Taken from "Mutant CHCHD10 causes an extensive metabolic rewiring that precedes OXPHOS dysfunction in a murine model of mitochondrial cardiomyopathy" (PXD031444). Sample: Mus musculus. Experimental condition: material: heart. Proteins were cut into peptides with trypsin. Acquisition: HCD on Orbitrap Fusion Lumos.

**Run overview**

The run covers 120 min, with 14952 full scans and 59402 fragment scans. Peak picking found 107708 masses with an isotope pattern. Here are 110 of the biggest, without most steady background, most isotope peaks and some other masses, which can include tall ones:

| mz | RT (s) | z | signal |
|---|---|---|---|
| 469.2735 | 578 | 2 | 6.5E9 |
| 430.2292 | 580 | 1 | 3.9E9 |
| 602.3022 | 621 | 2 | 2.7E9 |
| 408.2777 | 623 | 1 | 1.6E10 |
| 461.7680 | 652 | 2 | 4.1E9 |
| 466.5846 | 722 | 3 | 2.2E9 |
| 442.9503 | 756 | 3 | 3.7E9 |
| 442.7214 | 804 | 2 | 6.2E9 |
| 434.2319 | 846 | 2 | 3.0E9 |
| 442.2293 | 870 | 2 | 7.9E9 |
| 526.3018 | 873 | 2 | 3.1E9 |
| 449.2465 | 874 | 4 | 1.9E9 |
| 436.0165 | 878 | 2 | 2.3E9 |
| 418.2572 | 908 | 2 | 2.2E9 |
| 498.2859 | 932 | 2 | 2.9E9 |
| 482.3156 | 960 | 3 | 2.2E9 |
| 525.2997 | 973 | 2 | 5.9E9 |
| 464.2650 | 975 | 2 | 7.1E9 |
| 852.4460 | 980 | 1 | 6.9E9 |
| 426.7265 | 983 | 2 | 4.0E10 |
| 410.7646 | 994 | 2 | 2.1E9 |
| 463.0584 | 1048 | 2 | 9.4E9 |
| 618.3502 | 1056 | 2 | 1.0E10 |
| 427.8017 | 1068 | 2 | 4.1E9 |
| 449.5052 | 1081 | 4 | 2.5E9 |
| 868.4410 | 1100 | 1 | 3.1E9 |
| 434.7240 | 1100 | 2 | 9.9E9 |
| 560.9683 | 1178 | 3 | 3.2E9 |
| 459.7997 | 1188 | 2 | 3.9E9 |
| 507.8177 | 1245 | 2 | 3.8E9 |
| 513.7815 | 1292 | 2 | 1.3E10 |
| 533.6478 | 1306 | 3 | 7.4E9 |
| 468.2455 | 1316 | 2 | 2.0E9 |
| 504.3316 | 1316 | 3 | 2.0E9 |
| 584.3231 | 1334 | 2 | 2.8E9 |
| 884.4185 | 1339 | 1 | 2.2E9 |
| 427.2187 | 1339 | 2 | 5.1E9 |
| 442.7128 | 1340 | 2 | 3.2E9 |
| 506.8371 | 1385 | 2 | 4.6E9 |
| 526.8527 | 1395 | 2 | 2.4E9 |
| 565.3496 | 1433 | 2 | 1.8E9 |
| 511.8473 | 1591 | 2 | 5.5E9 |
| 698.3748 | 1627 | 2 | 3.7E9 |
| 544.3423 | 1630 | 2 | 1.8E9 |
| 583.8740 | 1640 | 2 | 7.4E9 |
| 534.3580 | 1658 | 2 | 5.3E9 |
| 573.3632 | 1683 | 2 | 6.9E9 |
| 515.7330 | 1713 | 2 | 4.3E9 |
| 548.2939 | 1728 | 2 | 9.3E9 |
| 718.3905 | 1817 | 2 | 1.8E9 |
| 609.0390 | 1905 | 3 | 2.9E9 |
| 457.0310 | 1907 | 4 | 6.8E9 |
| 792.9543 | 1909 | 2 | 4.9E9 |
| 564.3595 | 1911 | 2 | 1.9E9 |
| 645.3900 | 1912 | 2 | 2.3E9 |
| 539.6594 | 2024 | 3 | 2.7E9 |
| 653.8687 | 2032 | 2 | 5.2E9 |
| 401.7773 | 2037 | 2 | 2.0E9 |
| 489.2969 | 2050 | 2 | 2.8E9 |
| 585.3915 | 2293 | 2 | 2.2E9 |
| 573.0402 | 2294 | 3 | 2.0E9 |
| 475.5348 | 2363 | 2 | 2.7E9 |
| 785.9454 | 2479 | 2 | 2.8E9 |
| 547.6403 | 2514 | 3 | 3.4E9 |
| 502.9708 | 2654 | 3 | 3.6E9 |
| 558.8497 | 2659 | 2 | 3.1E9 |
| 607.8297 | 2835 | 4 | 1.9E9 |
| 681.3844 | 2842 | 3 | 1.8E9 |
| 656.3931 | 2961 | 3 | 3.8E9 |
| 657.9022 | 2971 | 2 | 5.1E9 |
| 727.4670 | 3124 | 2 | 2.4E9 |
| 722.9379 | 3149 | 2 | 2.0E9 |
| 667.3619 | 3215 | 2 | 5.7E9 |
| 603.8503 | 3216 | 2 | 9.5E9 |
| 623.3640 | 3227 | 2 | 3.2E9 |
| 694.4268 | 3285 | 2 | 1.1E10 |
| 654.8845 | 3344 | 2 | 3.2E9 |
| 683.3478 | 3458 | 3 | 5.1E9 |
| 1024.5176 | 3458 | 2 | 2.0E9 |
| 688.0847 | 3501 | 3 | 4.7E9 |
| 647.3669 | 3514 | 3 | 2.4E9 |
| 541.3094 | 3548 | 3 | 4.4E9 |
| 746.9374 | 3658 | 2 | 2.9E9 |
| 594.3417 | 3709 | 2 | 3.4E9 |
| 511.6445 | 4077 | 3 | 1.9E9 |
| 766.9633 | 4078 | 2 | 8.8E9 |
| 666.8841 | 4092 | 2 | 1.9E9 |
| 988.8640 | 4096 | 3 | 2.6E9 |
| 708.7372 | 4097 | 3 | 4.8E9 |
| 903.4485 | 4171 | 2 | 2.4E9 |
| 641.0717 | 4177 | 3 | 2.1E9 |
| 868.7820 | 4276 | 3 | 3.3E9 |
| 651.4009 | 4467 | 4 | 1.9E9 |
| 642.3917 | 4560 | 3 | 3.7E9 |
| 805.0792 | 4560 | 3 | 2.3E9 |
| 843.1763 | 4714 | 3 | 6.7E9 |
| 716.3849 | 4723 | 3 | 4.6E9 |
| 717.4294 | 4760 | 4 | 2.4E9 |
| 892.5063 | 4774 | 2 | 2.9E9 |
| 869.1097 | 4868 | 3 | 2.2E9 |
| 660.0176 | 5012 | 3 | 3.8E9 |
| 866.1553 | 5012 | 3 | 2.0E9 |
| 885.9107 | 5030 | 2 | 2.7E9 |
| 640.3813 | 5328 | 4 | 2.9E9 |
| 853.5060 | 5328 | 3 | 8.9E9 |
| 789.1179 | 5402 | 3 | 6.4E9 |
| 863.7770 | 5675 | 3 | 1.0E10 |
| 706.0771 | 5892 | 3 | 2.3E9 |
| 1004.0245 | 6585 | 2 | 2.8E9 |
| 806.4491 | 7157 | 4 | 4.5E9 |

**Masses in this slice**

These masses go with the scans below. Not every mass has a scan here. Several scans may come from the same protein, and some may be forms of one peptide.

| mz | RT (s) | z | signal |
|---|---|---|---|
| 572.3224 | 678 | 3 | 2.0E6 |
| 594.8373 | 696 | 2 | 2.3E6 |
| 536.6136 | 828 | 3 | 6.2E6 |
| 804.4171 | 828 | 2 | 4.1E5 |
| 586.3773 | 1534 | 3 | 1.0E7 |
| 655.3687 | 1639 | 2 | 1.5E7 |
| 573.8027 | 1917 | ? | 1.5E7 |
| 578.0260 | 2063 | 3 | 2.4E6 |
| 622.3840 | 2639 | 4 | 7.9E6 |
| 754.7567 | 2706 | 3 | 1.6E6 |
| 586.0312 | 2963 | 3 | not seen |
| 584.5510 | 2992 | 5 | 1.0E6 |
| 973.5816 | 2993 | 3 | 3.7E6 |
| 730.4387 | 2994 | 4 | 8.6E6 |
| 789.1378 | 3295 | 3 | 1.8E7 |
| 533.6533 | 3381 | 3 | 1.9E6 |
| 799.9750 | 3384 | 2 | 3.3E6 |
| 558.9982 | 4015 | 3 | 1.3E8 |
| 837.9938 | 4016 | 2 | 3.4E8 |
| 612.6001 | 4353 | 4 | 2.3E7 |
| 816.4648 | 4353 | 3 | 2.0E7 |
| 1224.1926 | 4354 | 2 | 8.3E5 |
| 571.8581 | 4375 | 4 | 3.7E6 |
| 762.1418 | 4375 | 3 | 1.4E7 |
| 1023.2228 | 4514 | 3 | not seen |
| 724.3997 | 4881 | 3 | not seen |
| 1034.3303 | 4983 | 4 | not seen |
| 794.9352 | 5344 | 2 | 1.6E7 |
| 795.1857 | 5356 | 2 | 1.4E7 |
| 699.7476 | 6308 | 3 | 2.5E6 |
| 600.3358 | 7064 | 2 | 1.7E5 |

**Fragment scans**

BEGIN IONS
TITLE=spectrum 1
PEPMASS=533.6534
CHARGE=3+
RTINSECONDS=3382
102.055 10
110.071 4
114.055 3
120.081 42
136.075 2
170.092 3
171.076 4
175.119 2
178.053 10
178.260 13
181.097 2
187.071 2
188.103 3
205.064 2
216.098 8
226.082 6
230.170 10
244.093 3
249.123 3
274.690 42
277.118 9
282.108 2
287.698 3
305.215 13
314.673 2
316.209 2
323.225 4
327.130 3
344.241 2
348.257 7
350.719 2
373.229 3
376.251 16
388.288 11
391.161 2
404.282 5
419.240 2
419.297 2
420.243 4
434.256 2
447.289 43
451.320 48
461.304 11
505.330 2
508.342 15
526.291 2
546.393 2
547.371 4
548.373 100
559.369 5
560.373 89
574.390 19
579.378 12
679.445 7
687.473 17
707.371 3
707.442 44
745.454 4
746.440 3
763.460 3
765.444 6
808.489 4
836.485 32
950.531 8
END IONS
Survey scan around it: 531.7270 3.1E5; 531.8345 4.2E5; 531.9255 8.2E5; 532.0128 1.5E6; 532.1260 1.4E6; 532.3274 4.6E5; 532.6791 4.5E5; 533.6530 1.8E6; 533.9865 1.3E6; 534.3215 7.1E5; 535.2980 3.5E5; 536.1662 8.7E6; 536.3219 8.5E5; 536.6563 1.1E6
Proposed sequence: [TMTpro]-AALFENTPK[TMTpro] - 0.99
From: Phosphorylase b kinase gamma catalytic chain, skeletal muscle/heart isoform (Phkg1, P07934)
Assigned peaks:
| m/z | ion |
|---|---|
| 102.06 | E immonium |
| 120.08 | F immonium |
| 188.10 | internal NT-CO |
| 216.10 | internal NT |
| 226.08 | internal EN-H2O |
| 244.09 | internal EN |
| 249.12 | internal FE-CO |
| 274.69 | y2++ |
| 277.12 | internal FE |
| 305.22 | intact tag |
| 316.21 | y3-H2O++ |
| 348.26 | a1 |
| 373.23 | y4-H2O++ |
| 376.25 | b1 |
| 391.16 | internal FEN |
| 419.30 | a2 |
| 447.29 | b2 |
| 451.32 | y1 |
| 548.37 | y2 |
| 560.37 | b3 |
| 679.45 | a4 |
| 707.44 | b4 |
| 745.45 | y4-H2O |
| 746.44 | y4-NH3 |
| 763.46 | y4 |
| 808.49 | a5 |
| 836.49 | b5 |
| 950.53 | b6 |

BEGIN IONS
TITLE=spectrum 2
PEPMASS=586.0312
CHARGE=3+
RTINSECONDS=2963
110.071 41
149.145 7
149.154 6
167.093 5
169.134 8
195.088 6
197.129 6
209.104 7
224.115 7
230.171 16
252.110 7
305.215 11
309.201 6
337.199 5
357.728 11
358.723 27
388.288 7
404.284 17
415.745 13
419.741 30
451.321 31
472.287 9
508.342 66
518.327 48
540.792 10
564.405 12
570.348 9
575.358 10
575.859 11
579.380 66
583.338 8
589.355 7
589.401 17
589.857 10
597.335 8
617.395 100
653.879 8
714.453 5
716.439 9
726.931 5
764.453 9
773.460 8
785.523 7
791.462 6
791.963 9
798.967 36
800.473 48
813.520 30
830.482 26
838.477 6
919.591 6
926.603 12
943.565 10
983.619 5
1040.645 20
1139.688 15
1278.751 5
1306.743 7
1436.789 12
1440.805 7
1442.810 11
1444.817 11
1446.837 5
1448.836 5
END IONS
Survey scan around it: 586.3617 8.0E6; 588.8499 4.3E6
Proposed sequence: [TMTpro]-VNVPVIGGHAGK[TMTpro] - 0.99
From: Malate dehydrogenase, mitochondrial (Mdh2, P08249)
Assigned peaks:
| m/z | ion |
|---|---|
| 110.07 | H immonium |
| 167.09 | internal GH-CO |
| 169.13 | internal VP-CO |
| 195.09 | internal GH |
| 197.13 | internal VP |
| 209.10 | internal HA |
| 252.11 | internal GGH |
| 305.22 | intact tag |
| 358.72 | y4++ |
| 404.28 | b1 |
| 415.75 | y6++ |
| 451.32 | y1 |
| 472.29 | y7++ |
| 508.34 | y2 |
| 518.33 | b2 |
| 570.35 | y9++ |
| 579.38 | y3 |
| 589.36 | b9++ |
| 589.40 | a3 |
| 617.40 | b3 |
| 714.45 | b4 |
| 716.44 | y4 |
| 773.46 | y5 |
| 785.52 | a5 |
| 813.52 | b5 |
| 830.48 | y6 |
| 926.60 | b6 |
| 943.57 | y7 |
| 983.62 | b7 |
| 1040.65 | b8 |
| 1139.69 | y9 |

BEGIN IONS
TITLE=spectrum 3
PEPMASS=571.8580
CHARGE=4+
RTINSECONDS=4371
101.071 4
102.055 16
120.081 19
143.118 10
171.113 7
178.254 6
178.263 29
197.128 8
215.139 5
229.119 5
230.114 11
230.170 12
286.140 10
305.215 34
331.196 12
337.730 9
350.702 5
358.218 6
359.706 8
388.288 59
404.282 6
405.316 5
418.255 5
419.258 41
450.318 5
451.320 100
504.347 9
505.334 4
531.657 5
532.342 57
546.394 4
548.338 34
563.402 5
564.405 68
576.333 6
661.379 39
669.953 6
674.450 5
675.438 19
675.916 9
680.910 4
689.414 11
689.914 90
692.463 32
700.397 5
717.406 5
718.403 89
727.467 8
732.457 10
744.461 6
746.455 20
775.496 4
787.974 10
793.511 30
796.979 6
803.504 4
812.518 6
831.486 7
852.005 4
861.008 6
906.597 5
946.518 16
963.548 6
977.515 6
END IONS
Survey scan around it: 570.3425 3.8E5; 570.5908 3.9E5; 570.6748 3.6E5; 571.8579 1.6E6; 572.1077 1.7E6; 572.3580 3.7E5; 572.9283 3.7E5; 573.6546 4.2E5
Proposed sequence: [TMTpro]-NIEGIDK[TMTpro]LTQLK[TMTpro] - 0.99
From: Protein phosphatase 1 regulatory subunit 7 (Ppp1r7, Q3UM45)
Assigned peaks:
| m/z | ion |
|---|---|
| 101.07 | Q immonium |
| 102.06 | E immonium |
| 143.12 | internal GI-CO |
| 171.11 | internal GI |
| 197.13 | internal LT-H2O |
| 215.14 | internal LT |
| 229.12 | internal ID |
| 230.11 | internal TQ |
| 286.14 | internal GID |
| 305.22 | intact tag |
| 419.26 | b1 |
| 451.32 | y1 |
| 504.35 | a2 |
| 532.34 | b2 |
| 546.39 | y2-H2O |
| 548.34 | internal DK[TMTpro] |
| 564.41 | y2 |
| 661.38 | b3 |
| 669.95 | y6++ |
| 674.45 | y3-H2O |
| 675.44 | y3-NH3 |
| 680.91 | b7-H2O++ |
| 689.91 | b7++ |
| 692.46 | y3 |
| 700.40 | b4-H2O |
| 718.40 | b4 |
| 727.47 | y7++ |
| 746.46 | b8++ |
| 775.50 | y4-H2O |
| 787.97 | b9-H2O++ |
| 793.51 | y4 |
| 796.98 | b9++ |
| 812.52 | y9++ |
| 831.49 | b5 |
| 852.01 | b10-H2O++ |
| 861.01 | b10++ |
| 906.60 | y5 |
| 946.52 | b6 |

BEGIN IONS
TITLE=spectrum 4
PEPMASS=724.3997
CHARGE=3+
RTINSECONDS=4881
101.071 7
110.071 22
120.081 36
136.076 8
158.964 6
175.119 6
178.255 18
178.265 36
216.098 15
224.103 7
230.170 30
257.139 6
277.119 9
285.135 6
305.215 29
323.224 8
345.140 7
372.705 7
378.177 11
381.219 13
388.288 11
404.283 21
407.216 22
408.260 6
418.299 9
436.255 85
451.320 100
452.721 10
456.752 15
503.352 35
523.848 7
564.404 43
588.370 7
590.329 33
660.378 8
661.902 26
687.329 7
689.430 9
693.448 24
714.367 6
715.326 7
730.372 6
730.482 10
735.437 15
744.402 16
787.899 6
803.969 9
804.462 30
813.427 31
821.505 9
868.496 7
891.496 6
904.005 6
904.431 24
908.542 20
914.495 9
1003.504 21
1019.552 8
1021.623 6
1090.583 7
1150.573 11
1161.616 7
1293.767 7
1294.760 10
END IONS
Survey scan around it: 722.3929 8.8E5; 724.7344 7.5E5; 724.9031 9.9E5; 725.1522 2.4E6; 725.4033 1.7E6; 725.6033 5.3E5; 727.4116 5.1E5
Proposed sequence: [TMTpro]-MPGPGC[Carbamidomethyl]VFLSQEIK[TMTpro] - 0.99
From: Hydroxyacyl-thioester dehydratase type 2 (Rpp14, J3QMX0)
Assigned peaks:
| m/z | ion |
|---|---|
| 101.07 | Q immonium |
| 120.08 | F immonium |
| 216.10 | internal SQ |
| 305.22 | intact tag |
| 345.14 | internal SQE |
| 408.26 | a1 |
| 436.26 | b1 |
| 451.32 | y1 |
| 564.40 | y2 |
| 590.33 | b3 |
| 693.45 | y3 |
| 744.40 | b5 |
| 821.51 | y4 |
| 904.43 | b6 |
| 908.54 | y5 |
| 1003.50 | b7 |
| 1021.62 | y6 |
| 1150.57 | b8 |
Apparently also in the isolation window: [TMTpro]-VVWDSQAAEHFFEYK[TMTpro]K[TMTpro] [z=4] - b2 503.35, b3 689.43, b4 804.46, b5 891.50, b6 1019.55, b7 1090.58, b8 1161.62

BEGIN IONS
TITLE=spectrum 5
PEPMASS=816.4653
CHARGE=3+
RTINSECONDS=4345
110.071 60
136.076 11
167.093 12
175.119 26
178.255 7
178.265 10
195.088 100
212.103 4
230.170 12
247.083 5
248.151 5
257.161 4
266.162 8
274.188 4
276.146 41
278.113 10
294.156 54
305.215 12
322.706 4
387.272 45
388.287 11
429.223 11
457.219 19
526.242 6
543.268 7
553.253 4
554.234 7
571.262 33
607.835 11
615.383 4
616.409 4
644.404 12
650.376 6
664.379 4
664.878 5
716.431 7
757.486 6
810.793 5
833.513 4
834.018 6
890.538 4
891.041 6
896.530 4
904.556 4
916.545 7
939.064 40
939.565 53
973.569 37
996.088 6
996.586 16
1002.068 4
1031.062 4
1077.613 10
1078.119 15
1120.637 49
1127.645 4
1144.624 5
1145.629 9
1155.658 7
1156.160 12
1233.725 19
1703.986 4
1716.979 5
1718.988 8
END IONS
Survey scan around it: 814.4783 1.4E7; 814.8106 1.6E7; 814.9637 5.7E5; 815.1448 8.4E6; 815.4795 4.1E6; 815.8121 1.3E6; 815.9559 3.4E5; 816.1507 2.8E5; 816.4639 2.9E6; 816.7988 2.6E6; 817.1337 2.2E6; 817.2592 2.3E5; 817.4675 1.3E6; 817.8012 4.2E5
Proposed sequence: HGVYNPNK[TMTpro]IFGVTTLDIVR - 0.99
From: Malate dehydrogenase, mitochondrial (Mdh2, P08249)
Assigned peaks:
| m/z | ion |
|---|---|
| 110.07 | H immonium |
| 136.08 | Y immonium |
| 167.09 | a2 |
| 175.12 | y1 |
| 195.09 | b2 |
| 212.10 | internal NP |
| 257.16 | y2-NH3 |
| 266.16 | a3 |
| 274.19 | y2 |
| 276.15 | b3-H2O |
| 278.11 | internal YN |
| 294.16 | b3 |
| 305.22 | intact tag |
| 387.27 | y3 |
| 429.22 | a4 |
| 457.22 | b4 |
| 543.27 | a5 |
| 553.25 | b5-H2O |
| 554.23 | b5-NH3 |
| 571.26 | b5 |
| 607.84 | b8++ |
| 615.38 | y5 |
| 644.40 | internal PNK[TMTpro] |
| 664.38 | b9++ |
| 664.88 | b9++ iso1 |
| 716.43 | y6 |
| 757.49 | internal PNK[TMTpro]I |
| 810.79 | prec-NH3+++ |
| 833.51 | y12++ |
| 834.02 | y12++ iso1 |
| 890.54 | y13++ |
| 891.04 | y13++ iso1 |
| 904.56 | internal PNK[TMTpro]IF |
| 916.55 | y8 |
| 939.06 | y14++ |
| 939.57 | y14++ iso1 |
| 973.57 | y9 |
| 996.09 | y15++ |
| 1031.06 | b16++ |
| 1077.61 | y16++ |
| 1078.12 | y16++ iso1 |
| 1120.64 | y10 |
| 1155.66 | y18++ |
| 1156.16 | y18++ iso1 |
| 1233.73 | y11 |

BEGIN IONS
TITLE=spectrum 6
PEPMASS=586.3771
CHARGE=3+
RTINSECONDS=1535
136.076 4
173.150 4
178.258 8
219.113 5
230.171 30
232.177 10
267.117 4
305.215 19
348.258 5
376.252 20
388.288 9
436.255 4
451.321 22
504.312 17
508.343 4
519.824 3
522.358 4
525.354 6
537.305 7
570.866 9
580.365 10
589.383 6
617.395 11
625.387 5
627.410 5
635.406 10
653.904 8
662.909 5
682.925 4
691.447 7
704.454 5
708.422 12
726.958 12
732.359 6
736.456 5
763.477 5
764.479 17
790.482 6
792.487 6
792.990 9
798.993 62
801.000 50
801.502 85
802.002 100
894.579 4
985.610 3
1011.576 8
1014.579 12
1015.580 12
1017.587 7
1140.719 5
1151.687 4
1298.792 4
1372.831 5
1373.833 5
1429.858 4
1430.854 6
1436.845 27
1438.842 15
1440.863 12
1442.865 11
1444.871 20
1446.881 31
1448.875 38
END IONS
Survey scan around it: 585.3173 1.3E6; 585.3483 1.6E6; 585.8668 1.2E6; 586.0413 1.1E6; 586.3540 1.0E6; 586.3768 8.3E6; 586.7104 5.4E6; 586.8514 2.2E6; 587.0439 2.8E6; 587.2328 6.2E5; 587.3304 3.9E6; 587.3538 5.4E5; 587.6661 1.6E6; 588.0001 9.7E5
Proposed sequence: [TMTpro]-AQIK[TMTpro]QEK[TMTpro] - 0.99
From: Coiled-coil domain-containing protein 127 (Ccdc127, Q3TC33)
Assigned peaks:
| m/z | ion |
|---|---|
| 305.22 | intact tag |
| 348.26 | a1 |
| 376.25 | b1 |
| 451.32 | y1 |
| 504.31 | b2 |
| 525.35 | b4++ |
| 570.87 | y4++ |
| 580.37 | y2 |
| 589.38 | b5++ |
| 617.40 | b3 |
| 627.41 | y5++ |
| 653.90 | b6++ |
| 682.93 | y6-NH3++ |
| 708.42 | y3 |
| 1140.72 | y4 |

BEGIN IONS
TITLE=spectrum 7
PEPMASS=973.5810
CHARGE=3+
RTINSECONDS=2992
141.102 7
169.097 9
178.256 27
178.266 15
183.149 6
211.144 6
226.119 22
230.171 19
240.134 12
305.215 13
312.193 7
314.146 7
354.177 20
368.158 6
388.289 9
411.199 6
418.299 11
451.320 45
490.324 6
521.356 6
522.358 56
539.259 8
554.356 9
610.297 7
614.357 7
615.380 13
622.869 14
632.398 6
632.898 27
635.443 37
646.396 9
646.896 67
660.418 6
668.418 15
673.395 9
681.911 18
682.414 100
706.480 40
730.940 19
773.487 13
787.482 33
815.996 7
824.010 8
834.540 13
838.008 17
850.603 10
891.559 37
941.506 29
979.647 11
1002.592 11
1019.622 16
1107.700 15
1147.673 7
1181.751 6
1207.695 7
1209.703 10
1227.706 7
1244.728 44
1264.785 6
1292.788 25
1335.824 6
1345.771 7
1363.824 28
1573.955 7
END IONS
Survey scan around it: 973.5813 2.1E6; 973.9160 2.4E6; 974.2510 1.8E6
Proposed sequence: [TMTpro]-LK[TMTpro]EQGQAPITPQQGQALAK[TMTpro] - 0.99
From: Rho-related GTP-binding protein RhoG (Rhog, P84096)
Assigned peaks:
| m/z | ion |
|---|---|
| 141.10 | internal AP-CO |
| 169.10 | internal AP |
| 183.15 | internal PI-CO |
| 211.14 | internal PI |
| 226.12 | internal PQ |
| 305.22 | intact tag |
| 312.19 | internal PIT |
| 314.15 | internal QGQ |
| 354.18 | internal PQQ |
| 411.20 | internal PQQG |
| 418.30 | b1 |
| 451.32 | y1 |
| 490.32 | b3++ |
| 522.36 | y2 |
| 539.26 | internal PQQGQ |
| 554.36 | b4++ |
| 610.30 | internal PQQGQA |
| 614.36 | y9-NH3++ |
| 622.87 | y9++ |
| 635.44 | y3 |
| 646.90 | b6++ |
| 673.40 | y10++ |
| 682.41 | b7++ |
| 706.48 | y4 |
| 730.94 | b8++ |
| 787.48 | b9++ |
| 834.54 | y5 |
| 838.01 | b10++ |
| 850.60 | b2 |
| 891.56 | y6 |
| 979.65 | b3 |
| 1002.59 | y7-NH3 |
| 1019.62 | y7 |
| 1107.70 | b4 |
| 1147.67 | y8 |
| 1227.71 | y9-NH3 |
| 1244.73 | y9 |
| 1264.79 | a6 |
| 1292.79 | b6 |
| 1335.82 | a7 |
| 1345.77 | y10 |
| 1363.82 | b7 |
| 1573.96 | b9 |

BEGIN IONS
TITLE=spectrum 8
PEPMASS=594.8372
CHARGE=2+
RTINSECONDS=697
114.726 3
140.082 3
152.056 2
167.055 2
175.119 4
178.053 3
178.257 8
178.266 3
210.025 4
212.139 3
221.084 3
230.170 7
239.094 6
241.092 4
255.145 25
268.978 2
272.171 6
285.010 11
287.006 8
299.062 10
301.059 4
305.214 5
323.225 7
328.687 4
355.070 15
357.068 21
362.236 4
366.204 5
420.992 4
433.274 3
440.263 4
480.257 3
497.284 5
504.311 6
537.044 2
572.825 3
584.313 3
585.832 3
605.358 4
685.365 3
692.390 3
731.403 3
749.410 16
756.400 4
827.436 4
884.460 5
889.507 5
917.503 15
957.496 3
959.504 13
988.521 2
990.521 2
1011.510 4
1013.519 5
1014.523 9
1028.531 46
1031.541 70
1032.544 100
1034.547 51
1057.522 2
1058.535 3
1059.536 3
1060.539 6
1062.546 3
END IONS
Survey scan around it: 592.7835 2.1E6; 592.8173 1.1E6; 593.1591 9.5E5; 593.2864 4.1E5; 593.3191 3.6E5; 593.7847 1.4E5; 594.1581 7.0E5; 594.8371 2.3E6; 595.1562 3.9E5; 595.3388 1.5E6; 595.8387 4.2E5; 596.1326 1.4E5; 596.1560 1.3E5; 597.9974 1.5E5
Proposed sequence: [TMTpro]-GAATSGPAPR - 0.99
From: N-acylneuraminate cytidylyltransferase (Cmas, A0A0R4J0B4)
Assigned peaks:
| m/z | ion |
|---|---|
| 175.12 | y1 |
| 255.15 | y2-NH3 |
| 272.17 | y2 |
| 305.21 | intact tag |
| 362.24 | b1 |
| 433.27 | b2 |
| 440.26 | y4 |
| 480.26 | y5-NH3 |
| 497.28 | y5 |
| 504.31 | b3 |
| 584.31 | y6 |
| 585.83 | prec-H2O++ |
| 605.36 | b4 |
| 685.37 | y7 |
| 692.39 | b5 |
| 731.40 | b6-H2O |
| 749.41 | b6 |
| 756.40 | y8 |
| 827.44 | y9 |
| 889.51 | a8 |
| 917.50 | b8 |

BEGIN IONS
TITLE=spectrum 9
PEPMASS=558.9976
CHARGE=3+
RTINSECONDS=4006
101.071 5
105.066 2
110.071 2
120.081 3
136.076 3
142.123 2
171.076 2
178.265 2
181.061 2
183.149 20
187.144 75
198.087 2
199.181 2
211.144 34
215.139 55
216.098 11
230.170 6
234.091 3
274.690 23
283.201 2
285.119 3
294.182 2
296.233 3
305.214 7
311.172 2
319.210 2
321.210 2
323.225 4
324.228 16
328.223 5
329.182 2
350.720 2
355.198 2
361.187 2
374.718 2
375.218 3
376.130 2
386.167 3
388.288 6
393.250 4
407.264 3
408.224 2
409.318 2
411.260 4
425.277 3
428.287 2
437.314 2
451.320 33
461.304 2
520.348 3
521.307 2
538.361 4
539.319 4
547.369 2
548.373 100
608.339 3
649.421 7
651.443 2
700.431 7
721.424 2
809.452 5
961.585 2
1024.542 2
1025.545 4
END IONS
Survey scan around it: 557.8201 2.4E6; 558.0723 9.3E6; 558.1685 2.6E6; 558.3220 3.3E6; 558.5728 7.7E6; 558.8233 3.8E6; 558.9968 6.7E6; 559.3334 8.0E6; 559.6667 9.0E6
Proposed sequence: TIIPLISQC[Carbamidomethyl]TPK[TMTpro] - 0.99
From: Malate dehydrogenase, mitochondrial (Mdh2, P08249)
Assigned peaks:
| m/z | ion |
|---|---|
| 101.07 | Q immonium |
| 183.15 | internal IP-CO |
| 187.14 | a2 |
| 198.09 | internal SQ-H2O |
| 211.14 | internal IP |
| 215.14 | b2 |
| 216.10 | internal SQ |
| 274.69 | y2++ |
| 305.21 | intact tag |
| 311.17 | internal ISQ-H2O |
| 324.23 | internal IIP |
| 328.22 | b3 |
| 329.18 | internal ISQ |
| 376.13 | internal SQC[Carbamidomethyl] |
| 407.26 | b4-H2O |
| 411.26 | internal PLIS |
| 425.28 | b4 |
| 437.31 | internal IIPL |
| 451.32 | y1 |
| 520.35 | b5-H2O |
| 538.36 | b5 |
| 539.32 | internal PLISQ |
| 548.37 | y2 |
| 649.42 | y3 |
| 651.44 | b6 |
| 809.45 | y4 |
| 1024.54 | y6 |

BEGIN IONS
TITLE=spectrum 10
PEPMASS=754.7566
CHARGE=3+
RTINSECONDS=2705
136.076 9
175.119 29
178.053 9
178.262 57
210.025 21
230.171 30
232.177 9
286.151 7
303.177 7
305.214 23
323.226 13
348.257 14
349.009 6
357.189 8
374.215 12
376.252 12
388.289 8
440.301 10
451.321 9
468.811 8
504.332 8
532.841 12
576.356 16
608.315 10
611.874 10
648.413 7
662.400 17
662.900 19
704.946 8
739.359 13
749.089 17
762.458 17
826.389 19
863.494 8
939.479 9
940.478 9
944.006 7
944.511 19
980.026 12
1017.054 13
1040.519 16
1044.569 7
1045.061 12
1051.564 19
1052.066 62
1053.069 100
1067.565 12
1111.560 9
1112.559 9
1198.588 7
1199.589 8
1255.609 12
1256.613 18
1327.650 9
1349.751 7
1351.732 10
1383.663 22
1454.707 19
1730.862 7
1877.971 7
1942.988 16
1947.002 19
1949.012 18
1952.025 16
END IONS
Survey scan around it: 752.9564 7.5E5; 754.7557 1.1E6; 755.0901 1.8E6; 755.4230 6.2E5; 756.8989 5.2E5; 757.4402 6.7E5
Proposed sequence: [TMTpro]-AK[TMTpro]AGAGSATLSMAYAGAR - 0.99
From: Malate dehydrogenase, mitochondrial (Mdh2, P08249)
Assigned peaks:
| m/z | ion |
|---|---|
| 136.08 | Y immonium |
| 175.12 | y1 |
| 286.15 | y3-NH3 |
| 303.18 | y3 |
| 305.21 | intact tag |
| 348.26 | a1 |
| 357.19 | y4-NH3 |
| 374.22 | y4 |
| 376.25 | b1 |
| 440.30 | b3++ |
| 468.81 | b4++ |
| 504.33 | b5++ |
| 532.84 | b6++ |
| 576.36 | b7++ |
| 608.32 | y6 |
| 611.87 | b8++ |
| 662.40 | b9++ |
| 662.90 | b9++ iso1 |
| 739.36 | y7 |
| 749.09 | prec-NH3+++ |
| 762.46 | b11++ |
| 826.39 | y8 |
| 863.49 | b13++ |
| 939.48 | y9 |
| 940.48 | y9 iso1 |
| 944.01 | y17++ |
| 1040.52 | y10 |
| 1044.57 | b17++ |
| 1111.56 | y11 |
| 1112.56 | y11 iso1 |
| 1198.59 | y12 |
| 1199.59 | y12 iso1 |
| 1255.61 | y13 |
| 1256.61 | y13 iso1 |
| 1383.66 | y15 |
| 1454.71 | y16 |

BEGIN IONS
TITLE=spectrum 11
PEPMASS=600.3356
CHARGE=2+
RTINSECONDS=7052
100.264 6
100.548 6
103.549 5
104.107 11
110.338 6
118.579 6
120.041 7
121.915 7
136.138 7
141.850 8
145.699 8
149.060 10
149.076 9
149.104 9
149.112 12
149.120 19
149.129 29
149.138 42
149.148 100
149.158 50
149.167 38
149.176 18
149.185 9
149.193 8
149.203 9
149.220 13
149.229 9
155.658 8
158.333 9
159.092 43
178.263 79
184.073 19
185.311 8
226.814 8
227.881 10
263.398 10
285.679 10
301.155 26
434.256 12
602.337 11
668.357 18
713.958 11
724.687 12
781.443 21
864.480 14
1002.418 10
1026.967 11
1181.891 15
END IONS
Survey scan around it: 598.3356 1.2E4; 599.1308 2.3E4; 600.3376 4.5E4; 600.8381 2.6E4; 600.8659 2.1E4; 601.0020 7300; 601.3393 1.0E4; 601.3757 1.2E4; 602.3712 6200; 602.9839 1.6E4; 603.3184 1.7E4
Proposed sequence: [TMTpro]-ESFLTWL - 0.80 / none of these - 0.20
From: Transcriptional coactivator YAP1 (Yap1, P46938), if the peptide is right
Assigned peaks:
| m/z | ion |
|---|---|
| 159.09 | W immonium |
| 434.26 | b1 |
| 668.36 | b3 |
| 781.44 | b4 |
| 864.48 | b5-H2O |

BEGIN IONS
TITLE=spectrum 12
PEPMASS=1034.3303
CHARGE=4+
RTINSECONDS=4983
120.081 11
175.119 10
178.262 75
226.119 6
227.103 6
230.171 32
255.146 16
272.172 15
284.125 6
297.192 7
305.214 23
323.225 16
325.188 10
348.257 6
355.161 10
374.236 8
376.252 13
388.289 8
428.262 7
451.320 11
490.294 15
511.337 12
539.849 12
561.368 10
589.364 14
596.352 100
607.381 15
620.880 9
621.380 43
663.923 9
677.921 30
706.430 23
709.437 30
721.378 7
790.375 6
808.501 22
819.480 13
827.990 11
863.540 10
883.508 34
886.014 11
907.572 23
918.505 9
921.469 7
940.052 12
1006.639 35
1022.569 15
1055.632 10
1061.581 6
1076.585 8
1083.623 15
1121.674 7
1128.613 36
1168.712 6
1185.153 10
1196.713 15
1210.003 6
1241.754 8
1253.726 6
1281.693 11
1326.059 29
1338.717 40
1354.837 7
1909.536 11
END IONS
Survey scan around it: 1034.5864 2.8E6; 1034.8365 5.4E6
Proposed sequence: [TMTpro]-ANVK[TMTpro]GYLGPEQLPDC[Carbamidomethyl]LK[TMTpro]GC[Carbamidomethyl]DVVVIPAGVPR - 0.99
From: Malate dehydrogenase, mitochondrial (Mdh2, P08249)
Assigned peaks:
| m/z | ion |
|---|---|
| 175.12 | y1 |
| 226.12 | internal PAG |
| 227.10 | internal PE |
| 255.15 | y2-NH3 |
| 272.17 | y2 |
| 284.13 | internal GPE |
| 305.21 | intact tag |
| 325.19 | internal PAGV |
| 348.26 | a1 |
| 355.16 | internal PEQ |
| 376.25 | b1 |
| 428.26 | y4 |
| 490.29 | b2 |
| 511.34 | b4++ |
| 539.85 | b5++ |
| 561.37 | a3 |
| 589.36 | b3 |
| 596.35 | y6 |
| 621.38 | b6++ |
| 677.92 | b7++ |
| 706.43 | b8++ |
| 709.44 | y7 |
| 808.50 | y8 |
| 819.48 | b10++ |
| 883.51 | b11++ |
| 886.01 | y14++ |
| 907.57 | y9 |
| 918.51 | internal PDC[Carbamidomethyl]LK[TMTpro] |
| 940.05 | b12++ |
| 1006.64 | y10 |
| 1022.57 | y16++ |
| 1076.59 | b21+++ |
| 1121.67 | y11 |
| 1128.61 | y18++ |
| 1185.15 | y19++ |
| 1241.75 | b6 |
| 1281.69 | y12 |
| 1338.72 | y13 |
| 1354.84 | b7 |

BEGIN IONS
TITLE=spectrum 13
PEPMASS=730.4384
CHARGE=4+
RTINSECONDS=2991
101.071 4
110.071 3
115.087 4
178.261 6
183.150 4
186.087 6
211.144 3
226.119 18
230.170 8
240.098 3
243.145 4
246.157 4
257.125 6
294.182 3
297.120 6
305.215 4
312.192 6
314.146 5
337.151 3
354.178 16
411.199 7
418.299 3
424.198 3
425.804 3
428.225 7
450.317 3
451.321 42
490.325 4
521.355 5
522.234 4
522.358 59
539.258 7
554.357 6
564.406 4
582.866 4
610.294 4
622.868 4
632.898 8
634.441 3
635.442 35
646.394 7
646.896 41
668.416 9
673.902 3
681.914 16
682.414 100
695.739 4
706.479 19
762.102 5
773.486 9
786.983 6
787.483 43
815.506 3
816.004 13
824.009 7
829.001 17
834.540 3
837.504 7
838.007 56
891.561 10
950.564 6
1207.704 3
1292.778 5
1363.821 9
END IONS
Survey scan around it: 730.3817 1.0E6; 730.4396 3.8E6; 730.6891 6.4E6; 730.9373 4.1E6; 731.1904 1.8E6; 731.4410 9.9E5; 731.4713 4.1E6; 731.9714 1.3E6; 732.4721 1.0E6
The same neutral mass as scan 7, in a different charge state and at about the same time. The peaks in common include scan 7's b10++, y1, y2, y3, y4, y5, y6 and y9++.
Proposed sequence: [TMTpro]-LK[TMTpro]EQGQAPITPQQGQALAK[TMTpro] - 0.99
From: Rho-related GTP-binding protein RhoG (Rhog, P84096)
Assigned peaks:
| m/z | ion |
|---|---|
| 101.07 | Q immonium |
| 183.15 | internal PI-CO |
| 186.09 | internal QG |
| 211.14 | internal PI |
| 226.12 | internal PQ |
| 257.13 | internal QQ |
| 294.18 | internal PIT-H2O |
| 305.22 | intact tag |
| 312.19 | internal PIT |
| 314.15 | internal QGQ |
| 354.18 | internal PQQ |
| 411.20 | internal PQQG |
| 418.30 | b1 |
| 425.80 | b2++ |
| 451.32 | y1 |
| 490.33 | b3++ |
| 522.36 | y2 |
| 539.26 | internal PQQGQ |
| 554.36 | b4++ |
| 582.87 | b5++ |
| 610.29 | internal PQQGQA |
| 622.87 | y9++ |
| 635.44 | y3 |
| 646.90 | b6++ |
| 673.90 | b7-NH3++ |
| 682.41 | b7++ |
| 706.48 | y4 |
| 787.48 | b9++ |
| 829.00 | b10-H2O++ |
| 834.54 | y5 |
| 838.01 | b10++ |
| 891.56 | y6 |
| 950.56 | b12++ |
| 1292.78 | b6 |
| 1363.82 | b7 |

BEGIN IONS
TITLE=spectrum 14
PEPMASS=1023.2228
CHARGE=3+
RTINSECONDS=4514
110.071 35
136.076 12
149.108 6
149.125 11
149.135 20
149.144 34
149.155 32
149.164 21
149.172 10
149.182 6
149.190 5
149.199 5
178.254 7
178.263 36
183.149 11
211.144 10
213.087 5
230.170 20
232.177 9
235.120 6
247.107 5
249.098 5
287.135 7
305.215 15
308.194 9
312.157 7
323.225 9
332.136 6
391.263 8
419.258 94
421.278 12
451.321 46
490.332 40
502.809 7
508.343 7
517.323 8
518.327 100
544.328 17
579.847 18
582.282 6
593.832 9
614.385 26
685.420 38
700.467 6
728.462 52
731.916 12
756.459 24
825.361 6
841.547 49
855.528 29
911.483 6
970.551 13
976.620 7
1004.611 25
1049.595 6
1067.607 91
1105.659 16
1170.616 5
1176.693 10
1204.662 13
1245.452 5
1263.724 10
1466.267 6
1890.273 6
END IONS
Proposed sequence: [TMTpro]-NVPILYTASQAC[Carbamidomethyl]LQHPDVAAYK[TMTpro] - 0.99
From: Catenin alpha-1 (Ctnna1, P26231)
Assigned peaks:
| m/z | ion |
|---|---|
| 110.07 | H immonium |
| 136.08 | Y immonium |
| 183.15 | internal PI-CO |
| 211.14 | internal PI |
| 213.09 | internal PD |
| 235.12 | internal HP |
| 287.14 | internal ASQ |
| 305.22 | intact tag |
| 312.16 | internal PDV |
| 391.26 | a1 |
| 419.26 | b1 |
| 451.32 | y1 |
| 490.33 | a2 |
| 518.33 | b2 |
| 593.83 | y8-H2O++ |
| 614.39 | y2 |
| 685.42 | y3 |
| 700.47 | a4 |
| 728.46 | b4 |
| 756.46 | y4 |
| 841.55 | b5 |
| 855.53 | y5 |
| 970.55 | y6 |
| 976.62 | a6 |
| 1004.61 | b6 |
| 1049.60 | y7-H2O |
| 1067.61 | y7 |
| 1105.66 | b7 |
| 1176.69 | b8 |
| 1204.66 | y8 |
| 1263.72 | b9 |

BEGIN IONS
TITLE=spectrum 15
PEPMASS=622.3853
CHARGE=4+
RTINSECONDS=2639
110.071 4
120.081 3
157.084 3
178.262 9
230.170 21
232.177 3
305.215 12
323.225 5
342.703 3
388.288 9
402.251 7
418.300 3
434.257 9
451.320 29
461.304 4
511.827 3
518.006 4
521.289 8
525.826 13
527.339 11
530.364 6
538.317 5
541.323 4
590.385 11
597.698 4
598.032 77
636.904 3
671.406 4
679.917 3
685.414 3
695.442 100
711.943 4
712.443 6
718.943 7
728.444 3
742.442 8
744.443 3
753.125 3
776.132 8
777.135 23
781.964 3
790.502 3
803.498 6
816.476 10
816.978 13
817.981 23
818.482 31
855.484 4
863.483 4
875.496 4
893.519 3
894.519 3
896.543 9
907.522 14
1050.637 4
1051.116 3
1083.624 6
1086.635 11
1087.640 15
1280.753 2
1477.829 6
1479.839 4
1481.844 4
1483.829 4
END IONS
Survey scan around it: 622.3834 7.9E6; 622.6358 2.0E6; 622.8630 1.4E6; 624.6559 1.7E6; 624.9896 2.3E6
Proposed sequence: [TMTpro]-ESPK[TMTpro]PK[TMTpro]PDPFK[TMTpro] - 0.98
From: A-kinase anchor protein 8 (Akap8, Q9DBR0)
Assigned peaks:
| m/z | ion |
|---|---|
| 120.08 | F immonium |
| 305.22 | intact tag |
| 434.26 | b1 |
| 451.32 | y1 |
| 521.29 | b2 |
| 525.83 | b4++ |
| 527.34 | b6+++ |
| 530.36 | internal PK[TMTpro] |
| 598.03 | b8+++ |
| 695.44 | y3 |
| 718.94 | y7++ |
| 742.44 | internal PK[TMTpro]PD |
| 790.50 | b6++ |
| 896.54 | b8++ |
| 907.52 | y5 |
| 1050.64 | b4 |

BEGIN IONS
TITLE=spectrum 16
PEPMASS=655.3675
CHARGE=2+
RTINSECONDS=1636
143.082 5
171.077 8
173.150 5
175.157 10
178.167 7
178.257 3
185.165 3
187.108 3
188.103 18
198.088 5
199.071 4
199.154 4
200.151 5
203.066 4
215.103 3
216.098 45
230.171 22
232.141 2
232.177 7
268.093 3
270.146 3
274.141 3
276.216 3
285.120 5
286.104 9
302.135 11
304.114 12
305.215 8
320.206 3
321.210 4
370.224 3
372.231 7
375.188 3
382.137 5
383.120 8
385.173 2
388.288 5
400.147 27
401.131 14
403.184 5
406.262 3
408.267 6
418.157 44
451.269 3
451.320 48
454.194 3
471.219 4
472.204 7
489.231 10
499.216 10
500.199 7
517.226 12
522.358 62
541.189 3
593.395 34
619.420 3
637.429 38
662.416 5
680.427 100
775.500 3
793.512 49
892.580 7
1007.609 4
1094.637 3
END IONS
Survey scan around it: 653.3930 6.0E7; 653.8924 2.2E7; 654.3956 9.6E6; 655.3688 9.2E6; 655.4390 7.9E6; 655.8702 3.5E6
Proposed sequence: NTSDVISAAK[TMTpro] - 0.99
From: Catenin alpha-1 (Ctnna1, P26231)
Assigned peaks:
| m/z | ion |
|---|---|
| 143.08 | internal AA |
| 187.11 | internal DV-CO |
| 188.10 | a2 |
| 198.09 | b2-H2O |
| 199.07 | b2-NH3 |
| 203.07 | internal SD |
| 215.10 | internal DV |
| 216.10 | b2 |
| 285.12 | b3-H2O |
| 286.10 | b3-NH3 |
| 302.14 | internal SDV |
| 304.11 | internal TSD |
| 305.22 | intact tag |
| 400.15 | b4-H2O |
| 401.13 | b4-NH3 |
| 403.18 | internal TSDV |
| 418.16 | b4 |
| 451.32 | y1 |
| 489.23 | a5 |
| 499.22 | b5-H2O |
| 500.20 | b5-NH3 |
| 517.23 | b5 |
| 522.36 | y2 |
| 593.40 | y3 |
| 662.42 | y4-H2O |
| 680.43 | y4 |
| 775.50 | y5-H2O |
| 793.51 | y5 |
| 892.58 | y6 |
| 1007.61 | y7 |
| 1094.64 | y8 |

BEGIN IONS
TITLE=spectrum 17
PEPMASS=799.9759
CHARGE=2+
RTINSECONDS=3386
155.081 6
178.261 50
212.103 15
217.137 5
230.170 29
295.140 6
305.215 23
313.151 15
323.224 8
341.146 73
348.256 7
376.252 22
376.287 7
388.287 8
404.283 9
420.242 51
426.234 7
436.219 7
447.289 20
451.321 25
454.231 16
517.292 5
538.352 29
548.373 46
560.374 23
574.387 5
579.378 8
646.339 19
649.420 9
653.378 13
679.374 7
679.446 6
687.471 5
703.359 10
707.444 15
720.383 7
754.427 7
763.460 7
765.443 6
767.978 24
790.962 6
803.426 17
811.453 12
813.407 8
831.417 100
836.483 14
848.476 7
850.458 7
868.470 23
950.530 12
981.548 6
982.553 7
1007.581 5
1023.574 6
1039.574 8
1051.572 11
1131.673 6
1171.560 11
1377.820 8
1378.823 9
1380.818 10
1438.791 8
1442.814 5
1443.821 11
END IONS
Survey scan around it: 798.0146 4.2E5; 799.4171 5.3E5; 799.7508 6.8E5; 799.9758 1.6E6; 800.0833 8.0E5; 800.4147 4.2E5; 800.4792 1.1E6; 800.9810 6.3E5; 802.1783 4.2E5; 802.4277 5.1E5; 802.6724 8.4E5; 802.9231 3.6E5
Same neutral mass as scan 1, at another charge and at about the same time. Recurring here: that scan's b2, b3, b4, b5, b6, y1, y2 and y4.
Proposed sequence: [TMTpro]-AALFENTPK[TMTpro] - 0.99
From: Phosphorylase b kinase gamma catalytic chain, skeletal muscle/heart isoform (Phkg1, P07934)
Assigned peaks:
| m/z | ion |
|---|---|
| 295.14 | internal NTP-H2O |
| 305.22 | intact tag |
| 313.15 | internal NTP |
| 348.26 | a1 |
| 376.25 | b1 |
| 447.29 | b2 |
| 451.32 | y1 |
| 548.37 | y2 |
| 560.37 | b3 |
| 649.42 | y3 |
| 679.45 | a4 |
| 707.44 | b4 |
| 763.46 | y4 |
| 790.96 | prec-H2O++ |
| 836.48 | b5 |
| 950.53 | b6 |
| 1023.57 | a7 |
| 1039.57 | y6 |
| 1051.57 | b7 |
Apparently also in the isolation window: [TMTpro]-DPEGQPGGELMLGGTDSK[TMTpro] [z=3] - b2 517.29, y2 538.35, b3 646.34, y3 653.38, b4 703.36, y4 754.43, y5 811.45, b5 831.42, y6 868.47, b9 1171.56

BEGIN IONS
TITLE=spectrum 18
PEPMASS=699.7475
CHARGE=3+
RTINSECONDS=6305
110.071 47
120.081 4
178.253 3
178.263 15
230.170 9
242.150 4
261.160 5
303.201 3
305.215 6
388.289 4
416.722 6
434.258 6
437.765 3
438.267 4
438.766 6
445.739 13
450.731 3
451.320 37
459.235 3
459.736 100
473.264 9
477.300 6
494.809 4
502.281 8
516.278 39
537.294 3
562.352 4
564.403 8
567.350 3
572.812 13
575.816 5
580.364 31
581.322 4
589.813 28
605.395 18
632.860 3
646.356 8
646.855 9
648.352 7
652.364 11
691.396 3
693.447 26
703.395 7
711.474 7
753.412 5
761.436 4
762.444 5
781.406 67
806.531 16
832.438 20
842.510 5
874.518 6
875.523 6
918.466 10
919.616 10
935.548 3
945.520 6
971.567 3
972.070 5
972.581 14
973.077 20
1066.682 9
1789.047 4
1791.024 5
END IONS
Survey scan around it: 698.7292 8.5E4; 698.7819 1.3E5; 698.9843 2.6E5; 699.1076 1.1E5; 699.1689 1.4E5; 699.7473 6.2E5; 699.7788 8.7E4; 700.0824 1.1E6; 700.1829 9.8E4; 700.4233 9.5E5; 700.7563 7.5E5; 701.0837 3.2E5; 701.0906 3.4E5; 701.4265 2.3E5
Proposed sequence: [TMTpro]-EFAEHIFLLIEK[TMTpro] - 0.99
From: N-acylneuraminate cytidylyltransferase (Cmas, A0A0R4J0B4)
Assigned peaks:
| m/z | ion |
|---|---|
| 110.07 | H immonium |
| 120.08 | F immonium |
| 261.16 | internal IF |
| 305.22 | intact tag |
| 434.26 | b1 |
| 450.73 | b5-H2O++ |
| 451.32 | y1 |
| 459.74 | b5++ |
| 516.28 | b6++ |
| 562.35 | y2-H2O |
| 580.36 | y2 |
| 581.32 | b2 |
| 589.81 | b7++ |
| 646.36 | b8++ |
| 646.86 | b8++ iso1 |
| 652.36 | b3 |
| 693.45 | y3 |
| 753.41 | a4 |
| 781.41 | b4 |
| 806.53 | y4 |
| 918.47 | b5 |
| 919.62 | y5 |
| 1066.68 | y6 |
Apparently also in the isolation window: [TMTpro]-ATPEEIQALMFLK[TMTpro] [z=3] - b2 477.30, y2 564.40, b4 703.40, y3 711.47, b5 832.44, y4 842.51, b6 945.52

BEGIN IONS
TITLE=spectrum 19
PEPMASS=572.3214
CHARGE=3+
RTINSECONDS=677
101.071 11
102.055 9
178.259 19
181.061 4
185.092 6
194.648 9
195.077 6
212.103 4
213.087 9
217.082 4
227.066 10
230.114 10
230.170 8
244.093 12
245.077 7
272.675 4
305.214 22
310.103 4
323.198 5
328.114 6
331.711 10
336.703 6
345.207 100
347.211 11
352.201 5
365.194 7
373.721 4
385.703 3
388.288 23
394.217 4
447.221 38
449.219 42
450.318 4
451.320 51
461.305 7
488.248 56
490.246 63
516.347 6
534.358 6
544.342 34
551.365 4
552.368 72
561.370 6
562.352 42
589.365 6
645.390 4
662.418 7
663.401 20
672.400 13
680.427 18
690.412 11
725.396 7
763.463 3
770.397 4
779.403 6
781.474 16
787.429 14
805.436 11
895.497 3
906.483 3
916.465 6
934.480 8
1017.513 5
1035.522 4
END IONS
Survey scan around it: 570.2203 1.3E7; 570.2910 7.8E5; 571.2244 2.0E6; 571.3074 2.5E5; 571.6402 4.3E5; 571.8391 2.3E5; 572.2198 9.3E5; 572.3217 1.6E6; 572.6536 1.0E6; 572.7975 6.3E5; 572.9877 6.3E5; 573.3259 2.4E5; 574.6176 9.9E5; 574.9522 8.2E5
Proposed sequence: EK[TMTpro]QDETQTK[TMTpro] - 0.99
From: Catenin alpha-1 (Ctnna1, P26231)
Assigned peaks:
| m/z | ion |
|---|---|
| 101.07 | Q immonium |
| 102.06 | a1 |
| 272.68 | b2-H2O++ |
| 305.21 | intact tag |
| 331.71 | y3-H2O++ |
| 336.70 | b3-H2O++ |
| 394.22 | b4-H2O++ |
| 451.32 | y1 |
| 534.36 | a2 |
| 544.34 | b2-H2O |
| 552.37 | y2 |
| 562.35 | b2 |
| 662.42 | a3 |
| 663.40 | y3-NH3 |
| 672.40 | b3-H2O |
| 680.43 | y3 |
| 690.41 | b3 |
| 763.46 | y4-H2O |
| 781.47 | y4 |
| 787.43 | b4-H2O |
| 805.44 | b4 |
| 906.48 | a5 |
| 916.47 | b5-H2O |
| 934.48 | b5 |
| 1017.51 | b6-H2O |
| 1035.52 | b6 |

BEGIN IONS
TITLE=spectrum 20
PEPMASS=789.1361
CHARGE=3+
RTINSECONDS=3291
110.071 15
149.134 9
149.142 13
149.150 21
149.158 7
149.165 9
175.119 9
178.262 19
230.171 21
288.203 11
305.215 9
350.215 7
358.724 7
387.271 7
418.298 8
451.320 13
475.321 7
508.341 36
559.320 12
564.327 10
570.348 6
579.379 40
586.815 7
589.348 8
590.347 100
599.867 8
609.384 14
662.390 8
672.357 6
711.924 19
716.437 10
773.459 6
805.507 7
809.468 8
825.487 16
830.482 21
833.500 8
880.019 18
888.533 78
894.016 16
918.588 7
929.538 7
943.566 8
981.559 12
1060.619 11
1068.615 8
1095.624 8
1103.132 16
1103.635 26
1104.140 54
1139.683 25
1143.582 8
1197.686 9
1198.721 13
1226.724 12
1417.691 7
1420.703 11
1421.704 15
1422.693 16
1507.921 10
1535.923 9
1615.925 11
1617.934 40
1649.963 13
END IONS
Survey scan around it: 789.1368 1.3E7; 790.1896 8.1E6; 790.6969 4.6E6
Relative to scan 2, this peptide measures about 609.31 Da heavier. Recurring here: scan 2's y3, y4, y4++, y5, y6, y7, y9 and y9++. Shifted by that mass, divided by the ion's charge: that scan's b3 to 1226.72 (b9 here), b6 to 1535.92 (b12 here), b8 to 1649.96 (b14 here), b9++ to 894.02 (b15++ here).
Proposed sequence: [TMTpro]-GLDPARVNVPVIGGHAGK[TMTpro] - 0.99
From: Malate dehydrogenase, mitochondrial (Mdh2, P08249)
Assigned peaks:
| m/z | ion |
|---|---|
| 110.07 | H immonium |
| 305.22 | intact tag |
| 358.72 | y4++ |
| 451.32 | y1 |
| 475.32 | b2 |
| 508.34 | y2 |
| 564.33 | b8++ |
| 570.35 | y9++ |
| 579.38 | y3 |
| 590.35 | b3 |
| 662.39 | b10++ |
| 711.92 | b11++ |
| 716.44 | y4 |
| 773.46 | y5 |
| 825.49 | b14++ |
| 830.48 | y6 |
| 880.02 | y15-NH3++ |
| 888.53 | y15++ |
| 894.02 | b15++ |
| 929.54 | b16++ |
| 943.57 | y7 |
| 1139.68 | y9 |
| 1198.72 | a9 |
| 1226.72 | b9 |
| 1507.92 | a12 |
| 1535.92 | b12 |
| 1649.96 | b14 |

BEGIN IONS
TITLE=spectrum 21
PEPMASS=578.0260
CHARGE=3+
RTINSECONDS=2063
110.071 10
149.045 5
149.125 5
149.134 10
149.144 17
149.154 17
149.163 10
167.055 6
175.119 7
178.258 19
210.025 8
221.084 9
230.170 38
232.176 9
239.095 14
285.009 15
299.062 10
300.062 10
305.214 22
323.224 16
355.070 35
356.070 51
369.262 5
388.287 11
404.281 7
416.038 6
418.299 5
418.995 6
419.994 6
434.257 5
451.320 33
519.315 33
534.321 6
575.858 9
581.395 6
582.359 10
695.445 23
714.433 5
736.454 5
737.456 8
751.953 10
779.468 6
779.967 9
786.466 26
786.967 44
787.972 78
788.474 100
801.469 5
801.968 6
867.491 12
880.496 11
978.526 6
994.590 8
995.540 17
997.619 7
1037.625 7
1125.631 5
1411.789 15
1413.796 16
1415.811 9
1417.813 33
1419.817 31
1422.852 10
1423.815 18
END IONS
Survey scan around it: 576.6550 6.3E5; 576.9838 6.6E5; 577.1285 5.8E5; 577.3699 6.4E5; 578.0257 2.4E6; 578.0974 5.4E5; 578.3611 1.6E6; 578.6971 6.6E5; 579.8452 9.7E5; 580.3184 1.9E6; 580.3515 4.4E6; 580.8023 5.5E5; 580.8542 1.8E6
Proposed sequence: [TMTpro]-K[TMTpro]QGDLMK[TMTpro] - 0.99
From: Catenin alpha-1 (Ctnna1, P26231)
Assigned peaks:
| m/z | ion |
|---|---|
| 305.21 | intact tag |
| 369.26 | b1++ |
| 451.32 | y1 |
| 519.32 | b4++ |
| 575.86 | b5++ |
| 582.36 | y2 |
| 695.45 | y3 |
| 867.49 | y5 |
| 978.53 | y6-NH3 |
| 1037.63 | b4 |

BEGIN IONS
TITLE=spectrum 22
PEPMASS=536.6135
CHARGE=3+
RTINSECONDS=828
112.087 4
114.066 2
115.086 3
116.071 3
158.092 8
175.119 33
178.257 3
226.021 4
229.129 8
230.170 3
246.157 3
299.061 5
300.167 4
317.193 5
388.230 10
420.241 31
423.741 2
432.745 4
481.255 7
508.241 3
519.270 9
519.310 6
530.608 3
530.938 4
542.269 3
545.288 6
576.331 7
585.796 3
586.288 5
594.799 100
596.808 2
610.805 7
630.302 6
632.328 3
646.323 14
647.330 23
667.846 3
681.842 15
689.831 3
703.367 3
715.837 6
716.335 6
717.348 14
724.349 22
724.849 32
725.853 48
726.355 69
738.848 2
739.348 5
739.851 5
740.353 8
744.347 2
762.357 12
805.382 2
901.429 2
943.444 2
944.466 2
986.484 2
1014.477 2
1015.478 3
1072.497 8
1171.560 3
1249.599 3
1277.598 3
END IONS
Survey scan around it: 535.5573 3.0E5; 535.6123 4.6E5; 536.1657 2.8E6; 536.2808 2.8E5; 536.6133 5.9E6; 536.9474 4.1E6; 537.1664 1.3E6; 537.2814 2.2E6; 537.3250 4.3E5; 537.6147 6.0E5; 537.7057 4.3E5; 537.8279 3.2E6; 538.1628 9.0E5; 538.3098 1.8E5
Proposed sequence: [TMTpro]-DVGNRDQMAAAR - 0.99
From: Catenin alpha-1 (Ctnna1, P26231)
Assigned peaks:
| m/z | ion |
|---|---|
| 112.09 | R-NH3 immonium |
| 158.09 | y1-NH3 |
| 175.12 | y1 |
| 229.13 | y2-NH3 |
| 246.16 | y2 |
| 300.17 | y3-NH3 |
| 317.19 | y3 |
| 388.23 | y4 |
| 420.24 | b1 |
| 423.74 | b5++ |
| 481.26 | b6++ |
| 508.24 | y9-NH3++ |
| 519.27 | y5 |
| 519.31 | b2 |
| 530.61 | prec-H2O+++ |
| 530.94 | prec-NH3+++ |
| 545.29 | b7++ |
| 576.33 | b3 |
| 585.80 | y11-H2O++ |
| 586.29 | y11-NH3++ |
| 594.80 | y11++ |
| 610.81 | b8++ |
| 630.30 | y6-NH3 |
| 646.32 | b9++ |
| 647.33 | y6 |
| 681.84 | b10++ |
| 744.35 | y7-H2O |
| 762.36 | y7 |
| 901.43 | y8-NH3 |
| 1015.48 | y9-NH3 |
| 1072.50 | y10-NH3 |
| 1171.56 | y11-NH3 |

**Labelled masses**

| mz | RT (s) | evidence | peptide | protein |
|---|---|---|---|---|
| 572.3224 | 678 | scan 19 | EK[TMTpro]QDETQTK[TMTpro] | Ctnna1 |
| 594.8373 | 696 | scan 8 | [TMTpro]-GAATSGPAPR | Cmas |
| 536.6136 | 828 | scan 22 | [TMTpro]-DVGNRDQMAAAR | Ctnna1 |
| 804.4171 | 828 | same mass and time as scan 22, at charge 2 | [TMTpro]-DVGNRDQMAAAR | Ctnna1 |
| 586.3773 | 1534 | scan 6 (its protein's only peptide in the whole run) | [TMTpro]-AQIK[TMTpro]QEK[TMTpro] | Ccdc127 (rests on one peptide) |
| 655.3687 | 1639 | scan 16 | NTSDVISAAK[TMTpro] | Ctnna1 |
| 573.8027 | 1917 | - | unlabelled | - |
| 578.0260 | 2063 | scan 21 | [TMTpro]-K[TMTpro]QGDLMK[TMTpro] | Ctnna1 |
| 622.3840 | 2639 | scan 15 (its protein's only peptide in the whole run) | [TMTpro]-ESPK[TMTpro]PK[TMTpro]PDPFK[TMTpro] | Akap8 (rests on one peptide) |
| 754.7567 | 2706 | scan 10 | [TMTpro]-AK[TMTpro]AGAGSATLSMAYAGAR | Mdh2 |
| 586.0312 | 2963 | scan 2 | [TMTpro]-VNVPVIGGHAGK[TMTpro] | Mdh2 |
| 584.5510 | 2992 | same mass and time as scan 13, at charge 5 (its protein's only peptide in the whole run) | [TMTpro]-LK[TMTpro]EQGQAPITPQQGQALAK[TMTpro] | Rhog (rests on one peptide) |
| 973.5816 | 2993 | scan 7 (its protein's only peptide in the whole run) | [TMTpro]-LK[TMTpro]EQGQAPITPQQGQALAK[TMTpro] | Rhog (rests on one peptide) |
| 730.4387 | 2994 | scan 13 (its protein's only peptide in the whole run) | [TMTpro]-LK[TMTpro]EQGQAPITPQQGQALAK[TMTpro] | Rhog (rests on one peptide) |
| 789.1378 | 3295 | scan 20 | [TMTpro]-GLDPARVNVPVIGGHAGK[TMTpro] | Mdh2 |
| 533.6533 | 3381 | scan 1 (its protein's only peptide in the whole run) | [TMTpro]-AALFENTPK[TMTpro] | Phkg1 (rests on one peptide) |
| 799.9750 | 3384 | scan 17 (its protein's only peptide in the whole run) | [TMTpro]-AALFENTPK[TMTpro] | Phkg1 (rests on one peptide) |
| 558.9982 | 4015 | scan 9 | TIIPLISQC[Carbamidomethyl]TPK[TMTpro] | Mdh2 |
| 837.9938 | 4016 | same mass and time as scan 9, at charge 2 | TIIPLISQC[Carbamidomethyl]TPK[TMTpro] | Mdh2 |
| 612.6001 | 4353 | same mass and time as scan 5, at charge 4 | HGVYNPNK[TMTpro]IFGVTTLDIVR | Mdh2 |
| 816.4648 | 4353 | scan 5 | HGVYNPNK[TMTpro]IFGVTTLDIVR | Mdh2 |
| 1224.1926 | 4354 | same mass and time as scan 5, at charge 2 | HGVYNPNK[TMTpro]IFGVTTLDIVR | Mdh2 |
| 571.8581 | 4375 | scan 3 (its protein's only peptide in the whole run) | [TMTpro]-NIEGIDK[TMTpro]LTQLK[TMTpro] | Ppp1r7 (rests on one peptide) |
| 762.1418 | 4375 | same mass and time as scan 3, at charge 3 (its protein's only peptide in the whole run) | [TMTpro]-NIEGIDK[TMTpro]LTQLK[TMTpro] | Ppp1r7 (rests on one peptide) |
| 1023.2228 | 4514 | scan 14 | [TMTpro]-NVPILYTASQAC[Carbamidomethyl]LQHPDVAAYK[TMTpro] | Ctnna1 |
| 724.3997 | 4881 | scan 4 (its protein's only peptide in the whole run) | [TMTpro]-MPGPGC[Carbamidomethyl]VFLSQEIK[TMTpro] | Rpp14 (rests on one peptide) |
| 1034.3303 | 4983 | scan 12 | [TMTpro]-ANVK[TMTpro]GYLGPEQLPDC[Carbamidomethyl]LK[TMTpro]GC[Carbamidomethyl]DVVVIPAGVPR | Mdh2 |
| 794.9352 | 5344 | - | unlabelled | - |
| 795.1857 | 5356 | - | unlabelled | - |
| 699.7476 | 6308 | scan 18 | [TMTpro]-EFAEHIFLLIEK[TMTpro] | Cmas |
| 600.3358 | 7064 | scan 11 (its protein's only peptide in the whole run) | [TMTpro]-ESFLTWL (uncertain) | Yap1, if the peptide is right (rests on one peptide) |

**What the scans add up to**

- Scans 2, 5, 9, 10, 12 and 20: 6 peptides of Malate dehydrogenase, mitochondrial (Mdh2, P08249). These scans cover residues 75-104, 158-176, 186-215 and 240-257 of its 338 residues.
- Scans 8 and 18: 2 peptides of N-acylneuraminate cytidylyltransferase (Cmas, A0A0R4J0B4). These scans cover residues 7-16 and 414-425 of its 432 residues.
- Scans 14, 16, 19, 21 and 22: 5 peptides of Catenin alpha-1 (Ctnna1, P26231). These scans cover residues 99-105, 200-211, 217-238, 738-747 and 873-881 of its 906 residues.